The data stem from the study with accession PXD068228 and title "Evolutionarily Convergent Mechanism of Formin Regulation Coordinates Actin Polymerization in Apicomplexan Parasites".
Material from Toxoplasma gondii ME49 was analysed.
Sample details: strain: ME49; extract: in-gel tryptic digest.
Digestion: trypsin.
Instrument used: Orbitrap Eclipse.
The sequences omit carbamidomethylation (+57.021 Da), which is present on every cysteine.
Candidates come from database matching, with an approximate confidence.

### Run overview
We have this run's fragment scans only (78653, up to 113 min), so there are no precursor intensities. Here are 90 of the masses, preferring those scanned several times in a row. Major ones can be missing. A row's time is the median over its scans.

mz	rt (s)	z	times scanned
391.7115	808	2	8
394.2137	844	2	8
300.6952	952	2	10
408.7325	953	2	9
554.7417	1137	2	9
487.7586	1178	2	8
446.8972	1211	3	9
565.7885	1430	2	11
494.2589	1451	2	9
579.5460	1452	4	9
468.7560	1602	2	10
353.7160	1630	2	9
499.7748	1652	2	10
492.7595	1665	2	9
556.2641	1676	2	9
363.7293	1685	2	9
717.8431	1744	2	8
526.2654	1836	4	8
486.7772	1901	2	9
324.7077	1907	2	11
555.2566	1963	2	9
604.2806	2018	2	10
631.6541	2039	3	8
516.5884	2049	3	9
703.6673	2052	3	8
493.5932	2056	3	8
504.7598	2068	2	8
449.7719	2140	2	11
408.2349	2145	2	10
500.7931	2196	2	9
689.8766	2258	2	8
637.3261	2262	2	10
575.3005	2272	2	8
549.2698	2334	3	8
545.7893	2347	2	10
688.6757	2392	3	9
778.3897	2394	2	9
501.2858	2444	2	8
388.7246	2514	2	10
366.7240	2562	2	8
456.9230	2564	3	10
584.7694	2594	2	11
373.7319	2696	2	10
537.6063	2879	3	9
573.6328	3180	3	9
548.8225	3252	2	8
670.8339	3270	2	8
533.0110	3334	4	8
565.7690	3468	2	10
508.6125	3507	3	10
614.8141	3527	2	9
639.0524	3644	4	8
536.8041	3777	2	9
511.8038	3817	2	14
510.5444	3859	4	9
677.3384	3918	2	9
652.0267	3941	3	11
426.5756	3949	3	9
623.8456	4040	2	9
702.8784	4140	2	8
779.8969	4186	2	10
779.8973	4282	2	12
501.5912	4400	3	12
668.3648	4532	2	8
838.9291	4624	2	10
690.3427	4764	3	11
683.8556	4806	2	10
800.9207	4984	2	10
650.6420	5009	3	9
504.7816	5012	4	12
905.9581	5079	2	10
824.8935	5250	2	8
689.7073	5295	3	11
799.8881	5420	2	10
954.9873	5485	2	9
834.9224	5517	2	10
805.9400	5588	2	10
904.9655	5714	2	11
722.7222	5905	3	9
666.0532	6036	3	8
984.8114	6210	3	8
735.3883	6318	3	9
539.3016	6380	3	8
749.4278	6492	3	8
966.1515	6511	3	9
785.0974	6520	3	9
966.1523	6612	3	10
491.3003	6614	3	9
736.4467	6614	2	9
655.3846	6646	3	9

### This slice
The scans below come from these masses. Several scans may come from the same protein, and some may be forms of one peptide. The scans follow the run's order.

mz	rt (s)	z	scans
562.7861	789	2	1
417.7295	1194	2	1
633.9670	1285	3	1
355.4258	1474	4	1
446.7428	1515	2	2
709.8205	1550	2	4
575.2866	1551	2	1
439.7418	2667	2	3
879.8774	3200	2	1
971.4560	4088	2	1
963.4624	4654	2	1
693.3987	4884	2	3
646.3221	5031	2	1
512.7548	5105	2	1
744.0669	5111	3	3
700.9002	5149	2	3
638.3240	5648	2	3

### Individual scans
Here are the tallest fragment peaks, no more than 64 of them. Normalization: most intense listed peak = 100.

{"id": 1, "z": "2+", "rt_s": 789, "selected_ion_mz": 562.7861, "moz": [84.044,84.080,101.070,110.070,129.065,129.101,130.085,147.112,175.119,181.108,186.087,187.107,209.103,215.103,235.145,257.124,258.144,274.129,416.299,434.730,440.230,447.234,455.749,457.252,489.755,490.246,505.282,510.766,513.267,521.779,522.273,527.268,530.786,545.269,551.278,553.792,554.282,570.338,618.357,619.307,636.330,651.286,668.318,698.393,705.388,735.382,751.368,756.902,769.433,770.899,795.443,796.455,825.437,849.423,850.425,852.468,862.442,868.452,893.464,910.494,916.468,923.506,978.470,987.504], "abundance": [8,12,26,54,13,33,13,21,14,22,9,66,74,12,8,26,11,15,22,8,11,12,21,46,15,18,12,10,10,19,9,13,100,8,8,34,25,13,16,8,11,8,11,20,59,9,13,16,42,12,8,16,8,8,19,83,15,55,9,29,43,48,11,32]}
Sequence: HAM(ox)AQIPANR
Confidence: 99%
From: 3-oxoacyl-[acyl-carrier-protein] reductase (TGME49_217740, A0A125YUN8)
Peak identities:
p-CH4SO++ 530.786
y8-CH4SO 852.468
b2 209.103
immonium H 110.070
y9-CH4SO 923.506
y4 457.252
y8 916.468
y7 769.433
y9 987.504
immonium Q 101.070
a2 181.108
y6 698.393
y1 175.119
y5 570.338
y4-NH3 440.230
b6 668.318
immonium Q-NH3 84.044
b6-NH3 651.286

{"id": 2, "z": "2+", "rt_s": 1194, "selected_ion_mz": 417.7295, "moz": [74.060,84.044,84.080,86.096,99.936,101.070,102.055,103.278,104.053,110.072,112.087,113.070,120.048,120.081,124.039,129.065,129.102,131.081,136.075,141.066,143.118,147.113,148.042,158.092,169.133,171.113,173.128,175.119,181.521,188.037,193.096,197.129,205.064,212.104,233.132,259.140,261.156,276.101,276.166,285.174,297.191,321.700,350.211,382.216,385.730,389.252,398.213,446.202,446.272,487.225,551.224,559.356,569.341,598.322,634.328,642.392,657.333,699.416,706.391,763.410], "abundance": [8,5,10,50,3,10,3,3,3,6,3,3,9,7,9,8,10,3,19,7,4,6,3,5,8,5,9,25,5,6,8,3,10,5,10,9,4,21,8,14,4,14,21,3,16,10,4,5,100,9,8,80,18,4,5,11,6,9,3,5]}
Sequence: AGM(ox)IGLTR
Confidence: 99%
From: 3-oxoacyl-[acyl-carrier-protein] reductase (TGME49_217740, A0A125YUN8)
Peak identities:
y4 446.272
y5 559.356
immonium L/I 86.096
y1 175.119
b3 276.101
p-CH4SO++ 385.730
y6-CH4SO 642.392
y3 389.252
int. GM(ox) 205.064
a2 101.070
y2-NH3 259.140
y7-CH4SO 699.416
y2 276.166
immonium T 74.060
b2 129.065
b3-CH4SO 212.104
b5 446.202
y1-NH3 158.092
int. IG 171.113
y7 763.410
int. IG-CO 143.118
y6 706.391
immonium M 104.053
immonium R-NH3 112.087

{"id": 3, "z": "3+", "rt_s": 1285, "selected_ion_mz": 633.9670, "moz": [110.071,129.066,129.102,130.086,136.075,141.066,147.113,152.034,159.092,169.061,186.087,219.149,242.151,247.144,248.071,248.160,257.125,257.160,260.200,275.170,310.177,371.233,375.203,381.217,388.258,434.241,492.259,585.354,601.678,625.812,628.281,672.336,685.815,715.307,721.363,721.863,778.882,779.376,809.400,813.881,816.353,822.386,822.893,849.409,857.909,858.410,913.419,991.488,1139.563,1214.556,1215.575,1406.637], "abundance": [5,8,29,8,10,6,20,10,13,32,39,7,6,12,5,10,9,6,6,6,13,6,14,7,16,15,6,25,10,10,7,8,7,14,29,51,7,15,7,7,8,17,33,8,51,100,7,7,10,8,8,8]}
Sequence: GQASDARPLSTTSCSAYK
Confidence: 99%
From: 3-oxoacyl-[acyl-carrier-protein] reductase (TGME49_217740, A0A125YUN8)
Peak identities:
y16++ isotope 858.410
y16++ 857.909
y13++ isotope 721.863
b2 186.087
y15++ isotope 822.893
b2-NH3 169.061
y13++ 721.363
y1-H2O 129.102
y1 147.113
y15++ 822.386
y6 715.307
y2 310.177
immonium Y 136.075
b3 257.125
y11 1214.556
y16-NH3++ 849.409
y1-NH3 130.086
y7 816.353
y14++ 778.882
y3 381.217
y15-NH3++ 813.881
y17-NH3++ 913.419
y5 628.281

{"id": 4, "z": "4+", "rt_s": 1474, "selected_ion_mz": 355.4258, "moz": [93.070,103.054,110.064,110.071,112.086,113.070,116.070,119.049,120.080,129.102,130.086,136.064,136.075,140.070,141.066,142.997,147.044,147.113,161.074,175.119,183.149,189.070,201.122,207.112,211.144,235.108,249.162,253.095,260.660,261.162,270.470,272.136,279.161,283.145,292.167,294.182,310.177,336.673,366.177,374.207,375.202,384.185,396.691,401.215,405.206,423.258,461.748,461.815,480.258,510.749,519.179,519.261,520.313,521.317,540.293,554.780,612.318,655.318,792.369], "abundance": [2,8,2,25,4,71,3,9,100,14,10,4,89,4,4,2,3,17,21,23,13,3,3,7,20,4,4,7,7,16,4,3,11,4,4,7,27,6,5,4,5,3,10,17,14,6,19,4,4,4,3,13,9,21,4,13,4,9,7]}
Sequence: FYADLHDRPER
Confidence: 99%
From: Acetyl-CoA carboxylase ACC1 (ACC1, S8FE00)
Peak identities:
immonium F 120.080
immonium Y 136.075
immonium H 110.071
y1 175.119
y7++ 461.748
y3 401.215
y6++ 405.206
y8++ 519.261
y9++ 554.780
y4++ 279.161
y6-NH3++ 396.691
y5-NH3 655.318
y6-NH3 792.369
int. HD 253.095
int. YA-CO 207.112
y5++ 336.673
int. DLH 366.177
a2 283.145
y8-NH3++ 510.749
y4-NH3 540.293
immonium R-NH3 112.086
int. YA 235.108
y6+++ 270.470
y3-NH3 384.185
int. DR 272.136

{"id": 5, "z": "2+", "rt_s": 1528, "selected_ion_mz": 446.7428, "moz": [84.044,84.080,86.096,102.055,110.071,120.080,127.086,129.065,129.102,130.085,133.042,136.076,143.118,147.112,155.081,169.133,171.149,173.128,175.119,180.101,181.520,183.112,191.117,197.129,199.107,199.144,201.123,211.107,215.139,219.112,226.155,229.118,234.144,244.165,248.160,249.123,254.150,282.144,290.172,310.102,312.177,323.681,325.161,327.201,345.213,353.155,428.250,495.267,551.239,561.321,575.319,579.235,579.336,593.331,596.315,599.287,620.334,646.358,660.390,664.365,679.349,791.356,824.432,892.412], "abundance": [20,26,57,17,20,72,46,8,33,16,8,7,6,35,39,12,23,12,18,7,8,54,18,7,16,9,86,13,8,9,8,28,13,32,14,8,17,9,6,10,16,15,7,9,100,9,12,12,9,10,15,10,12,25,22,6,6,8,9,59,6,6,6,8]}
Sequence: EVAFTPTK
Confidence: 99%
From: Acetyl-CoA carboxylase ACC1 (ACC1, S8FE00)
Peak identities:
y3 345.213
a2 201.123
immonium F 120.080
y6 664.365
y1 147.112
y1-H2O 129.102
b2 229.118
immonium K-NH3 84.080
y5 593.331
immonium E-H2O 84.044
int. AF-CO 191.117
a1 102.055
y1-NH3 130.085
int. TP 199.107
y5-H2O 575.319
y6-H2O++ 323.681
y2 248.160
b2-H2O 211.107
y4-H2O 428.250
int. AF 219.112
y3-H2O 327.201
b3-H2O 282.144
y6-H2O 646.358
int. FT 249.123

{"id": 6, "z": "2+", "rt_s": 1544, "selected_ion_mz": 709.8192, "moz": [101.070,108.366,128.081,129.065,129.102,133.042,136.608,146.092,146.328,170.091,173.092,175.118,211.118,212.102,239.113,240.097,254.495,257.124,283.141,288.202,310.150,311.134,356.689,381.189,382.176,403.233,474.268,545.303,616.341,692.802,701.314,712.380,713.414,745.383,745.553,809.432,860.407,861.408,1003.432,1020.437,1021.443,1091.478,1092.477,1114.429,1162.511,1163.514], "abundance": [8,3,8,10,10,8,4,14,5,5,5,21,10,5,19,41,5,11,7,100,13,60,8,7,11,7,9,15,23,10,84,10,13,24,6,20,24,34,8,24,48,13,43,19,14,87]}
Sequence: QQAACDEAAADLR
Confidence: 99%
From: 3-oxoacyl-[acyl-carrier-protein] reductase (TGME49_217740, A0A125YUN8)
Peak identities:
y2 288.202
p-NH3++ 701.314
b3-NH3 311.134
b2-NH3 240.097
y9 1020.437
y8 860.407
y7 745.383
y6 616.341
y1 175.118
b2-H2O 239.113
y5 545.303
y11 1162.511
y10 1091.478
b3-H2O 310.150
b4-NH3 382.176
b2 257.124
y4 474.268
a1 101.070
immonium C(cam) 133.042
y3 403.233
b4-H2O 381.189

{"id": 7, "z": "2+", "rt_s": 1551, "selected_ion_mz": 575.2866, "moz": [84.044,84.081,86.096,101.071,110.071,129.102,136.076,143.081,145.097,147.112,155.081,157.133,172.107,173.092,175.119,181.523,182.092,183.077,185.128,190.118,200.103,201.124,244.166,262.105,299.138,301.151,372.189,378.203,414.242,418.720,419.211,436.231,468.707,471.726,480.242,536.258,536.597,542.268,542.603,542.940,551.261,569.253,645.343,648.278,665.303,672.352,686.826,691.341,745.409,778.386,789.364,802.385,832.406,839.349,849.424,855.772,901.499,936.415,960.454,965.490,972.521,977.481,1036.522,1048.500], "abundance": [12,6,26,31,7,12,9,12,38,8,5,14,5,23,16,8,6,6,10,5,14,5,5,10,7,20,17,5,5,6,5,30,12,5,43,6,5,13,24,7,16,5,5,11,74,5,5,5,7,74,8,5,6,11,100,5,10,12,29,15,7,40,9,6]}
Sequence: TAQAINDFNR
Confidence: 99%
From: Acetyl-CoA carboxylase ACC1 (ACC1, S8FE00)
Peak identities:
y7 849.424
y5 665.303
y6 778.386
y8-H2O++ 480.242
y8 977.481
a2 145.097
immonium Q 101.071
y3 436.231
y8-NH3 960.454
immonium L/I 86.096
b2 173.092
b3 301.151
b4 372.189
y1 175.119
y4 551.261
int. AQ 200.103
int. AI-CO 157.133
immonium Q-NH3 84.044
y5-NH3 648.278
int. AI 185.128
b2-H2O 155.081
int. AQ-CO 172.107

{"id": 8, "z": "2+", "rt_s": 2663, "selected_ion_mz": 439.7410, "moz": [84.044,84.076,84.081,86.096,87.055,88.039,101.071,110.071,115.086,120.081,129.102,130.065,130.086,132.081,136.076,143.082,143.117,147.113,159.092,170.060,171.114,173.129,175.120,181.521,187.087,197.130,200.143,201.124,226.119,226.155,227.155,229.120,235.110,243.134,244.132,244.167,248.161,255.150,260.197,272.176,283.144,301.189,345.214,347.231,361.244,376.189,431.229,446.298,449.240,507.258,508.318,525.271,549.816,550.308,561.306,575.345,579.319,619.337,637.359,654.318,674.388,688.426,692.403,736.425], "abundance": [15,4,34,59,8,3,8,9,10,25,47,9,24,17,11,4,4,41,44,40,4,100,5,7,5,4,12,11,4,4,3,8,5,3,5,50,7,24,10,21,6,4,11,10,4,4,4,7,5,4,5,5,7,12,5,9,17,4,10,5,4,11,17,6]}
Sequence: WLAYTPK
Confidence: 99%
From: Acetyl-CoA carboxylase ACC1 (ACC1, S8FE00)
Peak identities:
immonium L/I 86.096
y2 244.167
y1-H2O 129.102
immonium W 159.092
y1 147.113
immonium K-NH3 84.081
y1-NH3 130.086
a2 272.176
y5 579.319
y6 692.403
immonium Y 136.076
y3 345.214
y5-H2O 561.306
int. LAYT 449.240
y2-H2O 226.155
y6-H2O 674.388
p-NH3++ 431.229

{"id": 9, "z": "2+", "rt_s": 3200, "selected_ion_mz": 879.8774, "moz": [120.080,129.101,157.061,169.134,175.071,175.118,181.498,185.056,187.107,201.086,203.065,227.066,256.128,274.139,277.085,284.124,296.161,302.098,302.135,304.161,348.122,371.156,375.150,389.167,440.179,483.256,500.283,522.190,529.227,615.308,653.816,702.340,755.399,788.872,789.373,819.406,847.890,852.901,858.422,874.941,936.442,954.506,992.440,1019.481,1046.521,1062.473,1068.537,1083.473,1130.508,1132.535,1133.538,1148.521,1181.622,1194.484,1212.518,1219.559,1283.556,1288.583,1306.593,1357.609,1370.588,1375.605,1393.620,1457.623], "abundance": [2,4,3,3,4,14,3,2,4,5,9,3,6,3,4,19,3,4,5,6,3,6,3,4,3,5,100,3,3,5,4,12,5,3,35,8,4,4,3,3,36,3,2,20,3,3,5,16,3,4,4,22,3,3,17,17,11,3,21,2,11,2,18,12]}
Sequence: DSVSSAEM(ox)FSSDPVER
Confidence: 99%
From: Acetyl-CoA carboxylase ACC1 (ACC1, S8FE00)
Peak identities:
y4 500.283
y8 936.442
y7 789.373
y10-CH4SO 1148.521
y12-CH4SO 1306.593
y9-CH4SO 1019.481
b3-H2O 284.124
y13-CH4SO 1393.620
y11-CH4SO 1219.559
y10 1212.518
y9 1083.473
y1 175.118
y13 1457.623
y6 702.340
y11 1283.556
y12 1370.588
b2 203.065
y2 304.161
b4-H2O 371.156
int. AE 201.086
b3 302.135
y4-NH3 483.256
y5 615.308
int. SV 187.107
a2 175.071
b4 389.167
int. EM(ox) 277.085
a3 274.139
b6-H2O 529.227
int. AEM(ox) 348.122
int. SSAE 375.150
b2-H2O 185.056
immonium F 120.080

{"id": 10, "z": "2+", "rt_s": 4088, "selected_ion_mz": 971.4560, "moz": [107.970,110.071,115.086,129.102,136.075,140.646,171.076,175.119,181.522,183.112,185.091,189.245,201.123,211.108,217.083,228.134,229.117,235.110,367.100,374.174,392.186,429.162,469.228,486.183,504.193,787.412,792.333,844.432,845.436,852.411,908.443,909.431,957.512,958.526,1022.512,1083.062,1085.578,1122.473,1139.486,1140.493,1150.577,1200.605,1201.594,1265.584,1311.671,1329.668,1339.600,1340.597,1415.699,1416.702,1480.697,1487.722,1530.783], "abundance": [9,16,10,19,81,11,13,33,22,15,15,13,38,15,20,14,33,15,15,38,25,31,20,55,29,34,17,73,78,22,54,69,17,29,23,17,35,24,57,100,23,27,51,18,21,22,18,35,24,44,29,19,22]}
Sequence: EVYASQDQLGGPEVM(ox)FR
Confidence: 90%
From: Acetyl-CoA carboxylase ACC1 (ACC1, S8FE00)
Peak identities:
immonium Y 136.075
y8 908.443
b3-H2O 374.174
a2 201.123
y1 175.119
b2 229.117
b3 392.186
y13-CH4SO 1415.699
y3 469.228
b2-H2O 211.108

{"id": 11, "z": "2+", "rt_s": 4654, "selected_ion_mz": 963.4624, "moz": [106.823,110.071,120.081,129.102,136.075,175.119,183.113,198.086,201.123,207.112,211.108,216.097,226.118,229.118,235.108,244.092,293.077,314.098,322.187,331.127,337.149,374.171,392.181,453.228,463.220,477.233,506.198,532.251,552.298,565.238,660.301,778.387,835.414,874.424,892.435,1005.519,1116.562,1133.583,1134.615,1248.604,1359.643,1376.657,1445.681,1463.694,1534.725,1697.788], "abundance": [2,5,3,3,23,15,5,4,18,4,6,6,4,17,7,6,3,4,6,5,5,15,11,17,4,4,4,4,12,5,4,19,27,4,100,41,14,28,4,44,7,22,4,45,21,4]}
Against scan 10, the neutral mass is about 15.99 Da lighter. The peaks in common include that scan's b2, b3 and y1. Moved by the same mass: that scan's y8 to 892.435.
Sequence: EVYASQDQLGGPEVMFR
Confidence: 90%
From: Acetyl-CoA carboxylase ACC1 (ACC1, S8FE00)
Peak identities:
y8 892.435
y13 1463.694
y11 1248.604
y9 1005.519
y10 1133.583
y7 835.414
immonium Y 136.075
y12 1376.657
y14 1534.725
y6 778.387
a2 201.123
b2 229.118
y3 453.228
b3-H2O 374.171
y1 175.119
y4 552.298
b3 392.181
int. YA 235.108
y12-NH3 1359.643
y2 322.187
int. SQ 216.097
int. QD 244.092
b2-H2O 211.108
int. SQD 331.127
y15 1697.788
b4 463.220
y13-H2O 1445.681
b6-H2O 660.301
y8-H2O 874.424
int. YA-CO 207.112
int. SQ-H2O 198.086
immonium F 120.081

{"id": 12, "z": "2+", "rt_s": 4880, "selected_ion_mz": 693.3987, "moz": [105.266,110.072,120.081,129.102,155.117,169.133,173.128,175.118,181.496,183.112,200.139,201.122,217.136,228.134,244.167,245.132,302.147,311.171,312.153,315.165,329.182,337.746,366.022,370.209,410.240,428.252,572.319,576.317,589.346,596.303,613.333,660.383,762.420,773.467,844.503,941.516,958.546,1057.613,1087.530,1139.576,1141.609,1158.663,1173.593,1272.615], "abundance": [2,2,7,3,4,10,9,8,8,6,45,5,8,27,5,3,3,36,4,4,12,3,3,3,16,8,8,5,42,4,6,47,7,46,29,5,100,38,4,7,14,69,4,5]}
Sequence: NITVNAIAPGFIR
Confidence: 99%
From: 3-oxoacyl-[acyl-carrier-protein] reductase (TGME49_217740, A0A125YUN8)
Peak identities:
y9 958.546
y11 1158.663
y6 660.383
y7 773.467
a2 200.139
y5 589.346
y10 1057.613
b3-H2O 311.171
y8 844.503
b2 228.134
b4-H2O 410.240
b3 329.182
int. TV-CO 173.128
y5-NH3 572.319
y1 175.118
b4 428.252
immonium F 120.081
int. TV-H2O 183.112
b6 613.333
int. TV 201.122
y9-NH3 941.516
int. TVN 315.165
b3-NH3 312.153
b6-NH3 596.303
int. PGF 302.147
int. NAIA 370.209

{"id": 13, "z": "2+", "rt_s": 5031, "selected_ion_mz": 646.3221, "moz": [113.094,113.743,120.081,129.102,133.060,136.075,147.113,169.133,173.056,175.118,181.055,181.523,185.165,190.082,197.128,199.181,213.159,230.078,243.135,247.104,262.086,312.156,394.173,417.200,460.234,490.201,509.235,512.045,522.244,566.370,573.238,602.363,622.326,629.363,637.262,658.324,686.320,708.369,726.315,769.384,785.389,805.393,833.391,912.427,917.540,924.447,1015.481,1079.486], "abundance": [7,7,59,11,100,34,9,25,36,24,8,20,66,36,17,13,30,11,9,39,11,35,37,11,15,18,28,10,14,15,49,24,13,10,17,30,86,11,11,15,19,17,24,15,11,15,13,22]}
Sequence: VIPVDGGM(ox)LFGGN
Confidence: 99%
From: 3-oxoacyl-[acyl-carrier-protein] reductase (TGME49_217740, A0A125YUN8)
Peak identities:
y1 133.060
a2 185.165
immonium F 120.081
int. PVDGGM(ox) 573.238
y3 247.104
y4 394.173
y2 190.082
y2-NH3 173.056
int. PVD 312.156
b2 213.159
int. PV-CO 169.133
y11 1079.486
b8 785.389
int. PV 197.128
y6-NH3 637.262
y11-CH4SO 1015.481
int. GGM(ox) 262.086
y3-NH3 230.078

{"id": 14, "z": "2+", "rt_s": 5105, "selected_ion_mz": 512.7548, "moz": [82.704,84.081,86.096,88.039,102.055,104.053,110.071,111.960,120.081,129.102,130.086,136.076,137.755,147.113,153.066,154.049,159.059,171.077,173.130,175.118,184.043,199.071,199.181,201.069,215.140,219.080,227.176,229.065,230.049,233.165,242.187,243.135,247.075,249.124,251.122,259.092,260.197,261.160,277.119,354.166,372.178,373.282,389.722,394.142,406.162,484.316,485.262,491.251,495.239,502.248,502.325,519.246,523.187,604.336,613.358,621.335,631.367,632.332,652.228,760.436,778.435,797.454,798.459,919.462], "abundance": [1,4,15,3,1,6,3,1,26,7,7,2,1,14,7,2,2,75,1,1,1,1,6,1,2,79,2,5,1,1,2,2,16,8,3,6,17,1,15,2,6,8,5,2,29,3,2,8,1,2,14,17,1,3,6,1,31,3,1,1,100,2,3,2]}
Sequence: DMFEEILK
Confidence: 99%
From: Acetyl-CoA carboxylase ACC1 (ACC1, S8FE00)
Peak identities:
y6 778.435
a2 219.080
y5 631.367
int. FEE 406.162
immonium F 120.081
y2 260.197
int. FEEI 519.246
b2 247.075
immonium L/I 86.096
int. FE 277.119
y4 502.325
y1 147.113
y3 373.282
int. FE-CO 249.124
y1-H2O 129.102
y1-NH3 130.086
immonium M 104.053
int. EEI 372.178
int. EE 259.092
y5-H2O 613.358
int. IL-CO 199.181
y6++ 389.722
b2-H2O 229.065
immonium K-NH3 84.081
a1 88.039
y4-H2O 484.316
int. EI 243.135
y2-H2O 242.187
int. EEI-H2O 354.166
int. EI-CO 215.140
int. IL 227.176
int. EEIL 485.262
b3 394.142
b4 523.187
immonium E 102.055
b5 652.228

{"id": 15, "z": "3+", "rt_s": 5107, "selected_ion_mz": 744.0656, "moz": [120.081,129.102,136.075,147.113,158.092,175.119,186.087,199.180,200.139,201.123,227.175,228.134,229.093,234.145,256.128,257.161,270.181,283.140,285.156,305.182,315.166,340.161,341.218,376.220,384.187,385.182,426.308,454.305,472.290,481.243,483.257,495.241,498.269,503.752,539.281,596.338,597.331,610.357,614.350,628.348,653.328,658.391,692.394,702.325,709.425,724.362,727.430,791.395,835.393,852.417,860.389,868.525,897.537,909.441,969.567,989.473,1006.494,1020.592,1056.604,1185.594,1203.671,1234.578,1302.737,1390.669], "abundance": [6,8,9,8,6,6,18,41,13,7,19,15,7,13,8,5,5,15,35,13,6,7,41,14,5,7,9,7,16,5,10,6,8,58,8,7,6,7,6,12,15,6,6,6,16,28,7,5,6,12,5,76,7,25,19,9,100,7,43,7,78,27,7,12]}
Sequence: IINISSVIGVGGNPGQANYAASK
Confidence: 99%
From: 3-oxoacyl-[acyl-carrier-protein] reductase (TGME49_217740, A0A125YUN8)
Peak identities:
y10 1006.494
y10++ 503.752
b3 341.218
a2 199.180
y7 724.362
y13 1234.578
y9 909.441
b2 227.175
int. GQ 186.087
b7-H2O 709.425
y6 653.328
int. IN 228.134
int. PGQ 283.140
y4 376.220
int. IN-CO 200.139
y2 234.145
y3 305.182
y8 852.417
y15 1390.669
immonium Y 136.075
a4 426.308
y10-NH3 989.473
y1-H2O 129.102
y5 539.281
y1 147.113
b7 727.430
int. GGN 229.093
b9 897.537
b6-H2O 610.357
int. IS 201.123
b4 454.305
int. GQ-CO 158.092
y10-NH3++ 495.241
y8-NH3 835.393
int. NIS 315.166
int. VIG 270.181

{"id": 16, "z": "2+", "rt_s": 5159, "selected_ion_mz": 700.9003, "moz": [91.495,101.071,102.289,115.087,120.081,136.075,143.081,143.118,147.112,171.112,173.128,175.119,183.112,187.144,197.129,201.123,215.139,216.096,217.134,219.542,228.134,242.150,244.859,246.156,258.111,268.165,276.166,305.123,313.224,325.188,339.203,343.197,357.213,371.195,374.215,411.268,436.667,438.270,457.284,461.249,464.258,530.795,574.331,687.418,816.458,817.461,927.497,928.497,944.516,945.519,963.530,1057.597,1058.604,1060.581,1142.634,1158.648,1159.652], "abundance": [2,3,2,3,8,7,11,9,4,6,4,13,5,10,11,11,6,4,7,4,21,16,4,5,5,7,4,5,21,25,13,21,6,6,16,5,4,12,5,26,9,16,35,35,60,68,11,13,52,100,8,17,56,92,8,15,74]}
Sequence: LGGIPFGAIAVETR
Confidence: 90%
From: Acetyl-CoA carboxylase ACC1 (ACC1, S8FE00)
Peak identities:
y9-H2O 945.519
y10 1060.581
y8 816.458
int. GGIP 325.188
b3 228.134
y10++ 530.795
y1 175.119
b5 438.270
a2 143.118
y9 963.530
immonium F 120.081
int. GIP 268.165
b2 171.112
y2 276.166
Likely also present: AAVTLQEIISGAAR, charge 2, m/z 700.40; its peaks: b2 143.081, b3 242.150, y2 246.156, b4 343.197, y4 374.215, y5 461.249, y6 574.331, y7 687.418, y9 944.516, y10 1057.597, y11 1158.648

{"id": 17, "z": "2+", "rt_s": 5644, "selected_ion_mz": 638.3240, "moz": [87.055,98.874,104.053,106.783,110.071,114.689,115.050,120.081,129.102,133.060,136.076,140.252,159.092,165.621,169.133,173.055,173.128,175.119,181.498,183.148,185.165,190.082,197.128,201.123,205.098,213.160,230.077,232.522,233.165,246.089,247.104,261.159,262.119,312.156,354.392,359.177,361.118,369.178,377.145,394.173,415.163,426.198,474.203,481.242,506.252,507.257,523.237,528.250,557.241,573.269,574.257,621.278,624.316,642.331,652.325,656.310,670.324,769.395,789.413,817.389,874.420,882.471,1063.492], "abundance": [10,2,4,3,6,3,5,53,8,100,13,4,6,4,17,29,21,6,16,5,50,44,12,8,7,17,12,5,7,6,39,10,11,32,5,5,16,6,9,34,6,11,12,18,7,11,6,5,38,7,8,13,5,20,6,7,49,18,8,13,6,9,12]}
Compared with scan 13, this peptide measures about 16.00 Da lighter. The peaks in common include scan 13's b2, y1, y2, y3 and y4. Shifted by that mass: scan 13's b8 to 769.395, y11 to 1063.492.
Sequence: VIPVDGGMLFGGN
Confidence: 99%
From: 3-oxoacyl-[acyl-carrier-protein] reductase (TGME49_217740, A0A125YUN8)
Peak identities:
y1 133.060
immonium F 120.081
a2 185.165
y2 190.082
y3 247.104
int. PVDGGM 557.241
y4 394.173
int. PVD 312.156
y2-NH3 173.055
b8 769.395
b2 213.160
int. PV-CO 169.133
int. DGGM 361.118
y6-NH3 621.278
y3-NH3 230.077
y11 1063.492
int. PV 197.128
int. PVDGG 426.198
int. FGG 262.119
y5 507.257
int. LF 261.159
immonium N 87.055
y4-NH3 377.145
b9 882.471
int. FG 205.098
int. LF-CO 233.165
int. GGM 246.089
int. PVDG 369.178
int. GGML 359.177
y1-H2O 115.050
immonium M 104.053

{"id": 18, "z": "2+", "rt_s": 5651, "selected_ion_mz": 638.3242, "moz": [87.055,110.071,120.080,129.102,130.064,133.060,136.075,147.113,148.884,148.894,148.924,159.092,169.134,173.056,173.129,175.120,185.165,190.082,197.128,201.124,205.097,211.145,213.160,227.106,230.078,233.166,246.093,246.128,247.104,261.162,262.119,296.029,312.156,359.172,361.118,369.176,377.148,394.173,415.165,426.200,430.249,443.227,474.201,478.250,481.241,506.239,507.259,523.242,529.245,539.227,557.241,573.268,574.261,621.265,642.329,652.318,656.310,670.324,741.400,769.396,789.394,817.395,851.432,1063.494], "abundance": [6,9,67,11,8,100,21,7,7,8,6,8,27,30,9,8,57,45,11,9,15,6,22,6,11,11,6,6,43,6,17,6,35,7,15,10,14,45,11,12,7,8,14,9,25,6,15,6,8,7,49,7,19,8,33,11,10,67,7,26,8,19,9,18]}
Same precursor as scan 17 and at about the same time. Recurring here: that scan's b2, b8, y1, y2, y3, y4, y5 and y11.
Sequence: VIPVDGGMLFGGN
Confidence: 99%
From: 3-oxoacyl-[acyl-carrier-protein] reductase (TGME49_217740, A0A125YUN8)
Peak identities:
y1 133.060
immonium F 120.080
a2 185.165
int. PVDGGM 557.241
y2 190.082
y4 394.173
y3 247.104
int. PVD 312.156
y2-NH3 173.056
int. PV-CO 169.134
b8 769.396
b2 213.160
y11 1063.494
int. FGG 262.119
y5 507.259
int. FG 205.097
int. DGGM 361.118
y4-NH3 377.148
int. PVDGG 426.200
int. LF-CO 233.166
int. PV 197.128
y3-NH3 230.078
int. PVDG 369.176
y6-NH3 621.265
a8 741.400
immonium N 87.055
int. LF 261.162
int. GGM 246.093
int. IP 211.145

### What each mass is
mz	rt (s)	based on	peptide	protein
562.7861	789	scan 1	HAM(ox)AQIPANR	3-oxoacyl-[acyl-carrier-protein] reductase (A0A125YUN8)
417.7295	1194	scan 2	AGM(ox)IGLTR	3-oxoacyl-[acyl-carrier-protein] reductase (A0A125YUN8)
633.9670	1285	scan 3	GQASDARPLSTTSCSAYK	3-oxoacyl-[acyl-carrier-protein] reductase (A0A125YUN8)
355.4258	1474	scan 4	FYADLHDRPER	ACC1
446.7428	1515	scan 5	EVAFTPTK	ACC1
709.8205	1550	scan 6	QQAACDEAAADLR	3-oxoacyl-[acyl-carrier-protein] reductase (A0A125YUN8)
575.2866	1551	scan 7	TAQAINDFNR	ACC1
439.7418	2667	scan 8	WLAYTPK	ACC1
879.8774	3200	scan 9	DSVSSAEM(ox)FSSDPVER	ACC1
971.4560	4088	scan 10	EVYASQDQLGGPEVM(ox)FR	ACC1
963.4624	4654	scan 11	EVYASQDQLGGPEVMFR	ACC1
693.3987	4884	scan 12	NITVNAIAPGFIR	3-oxoacyl-[acyl-carrier-protein] reductase (A0A125YUN8)
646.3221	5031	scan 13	VIPVDGGM(ox)LFGGN	3-oxoacyl-[acyl-carrier-protein] reductase (A0A125YUN8)
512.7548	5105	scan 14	DMFEEILK	ACC1
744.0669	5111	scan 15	IINISSVIGVGGNPGQANYAASK	3-oxoacyl-[acyl-carrier-protein] reductase (A0A125YUN8)
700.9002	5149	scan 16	LGGIPFGAIAVETR	ACC1
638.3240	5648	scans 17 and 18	VIPVDGGMLFGGN	3-oxoacyl-[acyl-carrier-protein] reductase (A0A125YUN8)

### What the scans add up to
- Scans 1, 2, 3, 6, 12, 13, 15, 17 and 18: 7 peptides of 3-oxoacyl-[acyl-carrier-protein] reductase (TGME49_217740, A0A125YUN8). These scans cover residues 101-118, 165-177, 263-293, 303-315, 329-338 and 364-376 of its 376 residues.
- Scans 4, 5, 7, 8, 9, 10, 11, 14 and 16: 8 peptides of Acetyl-CoA carboxylase ACC1 (ACC1, S8FE00). These scans cover residues 2155-2171, 2192-2198, 2202-2225, 2272-2285, 2320-2329, 2350-2357 and 2479-2489 of its 2612 residues.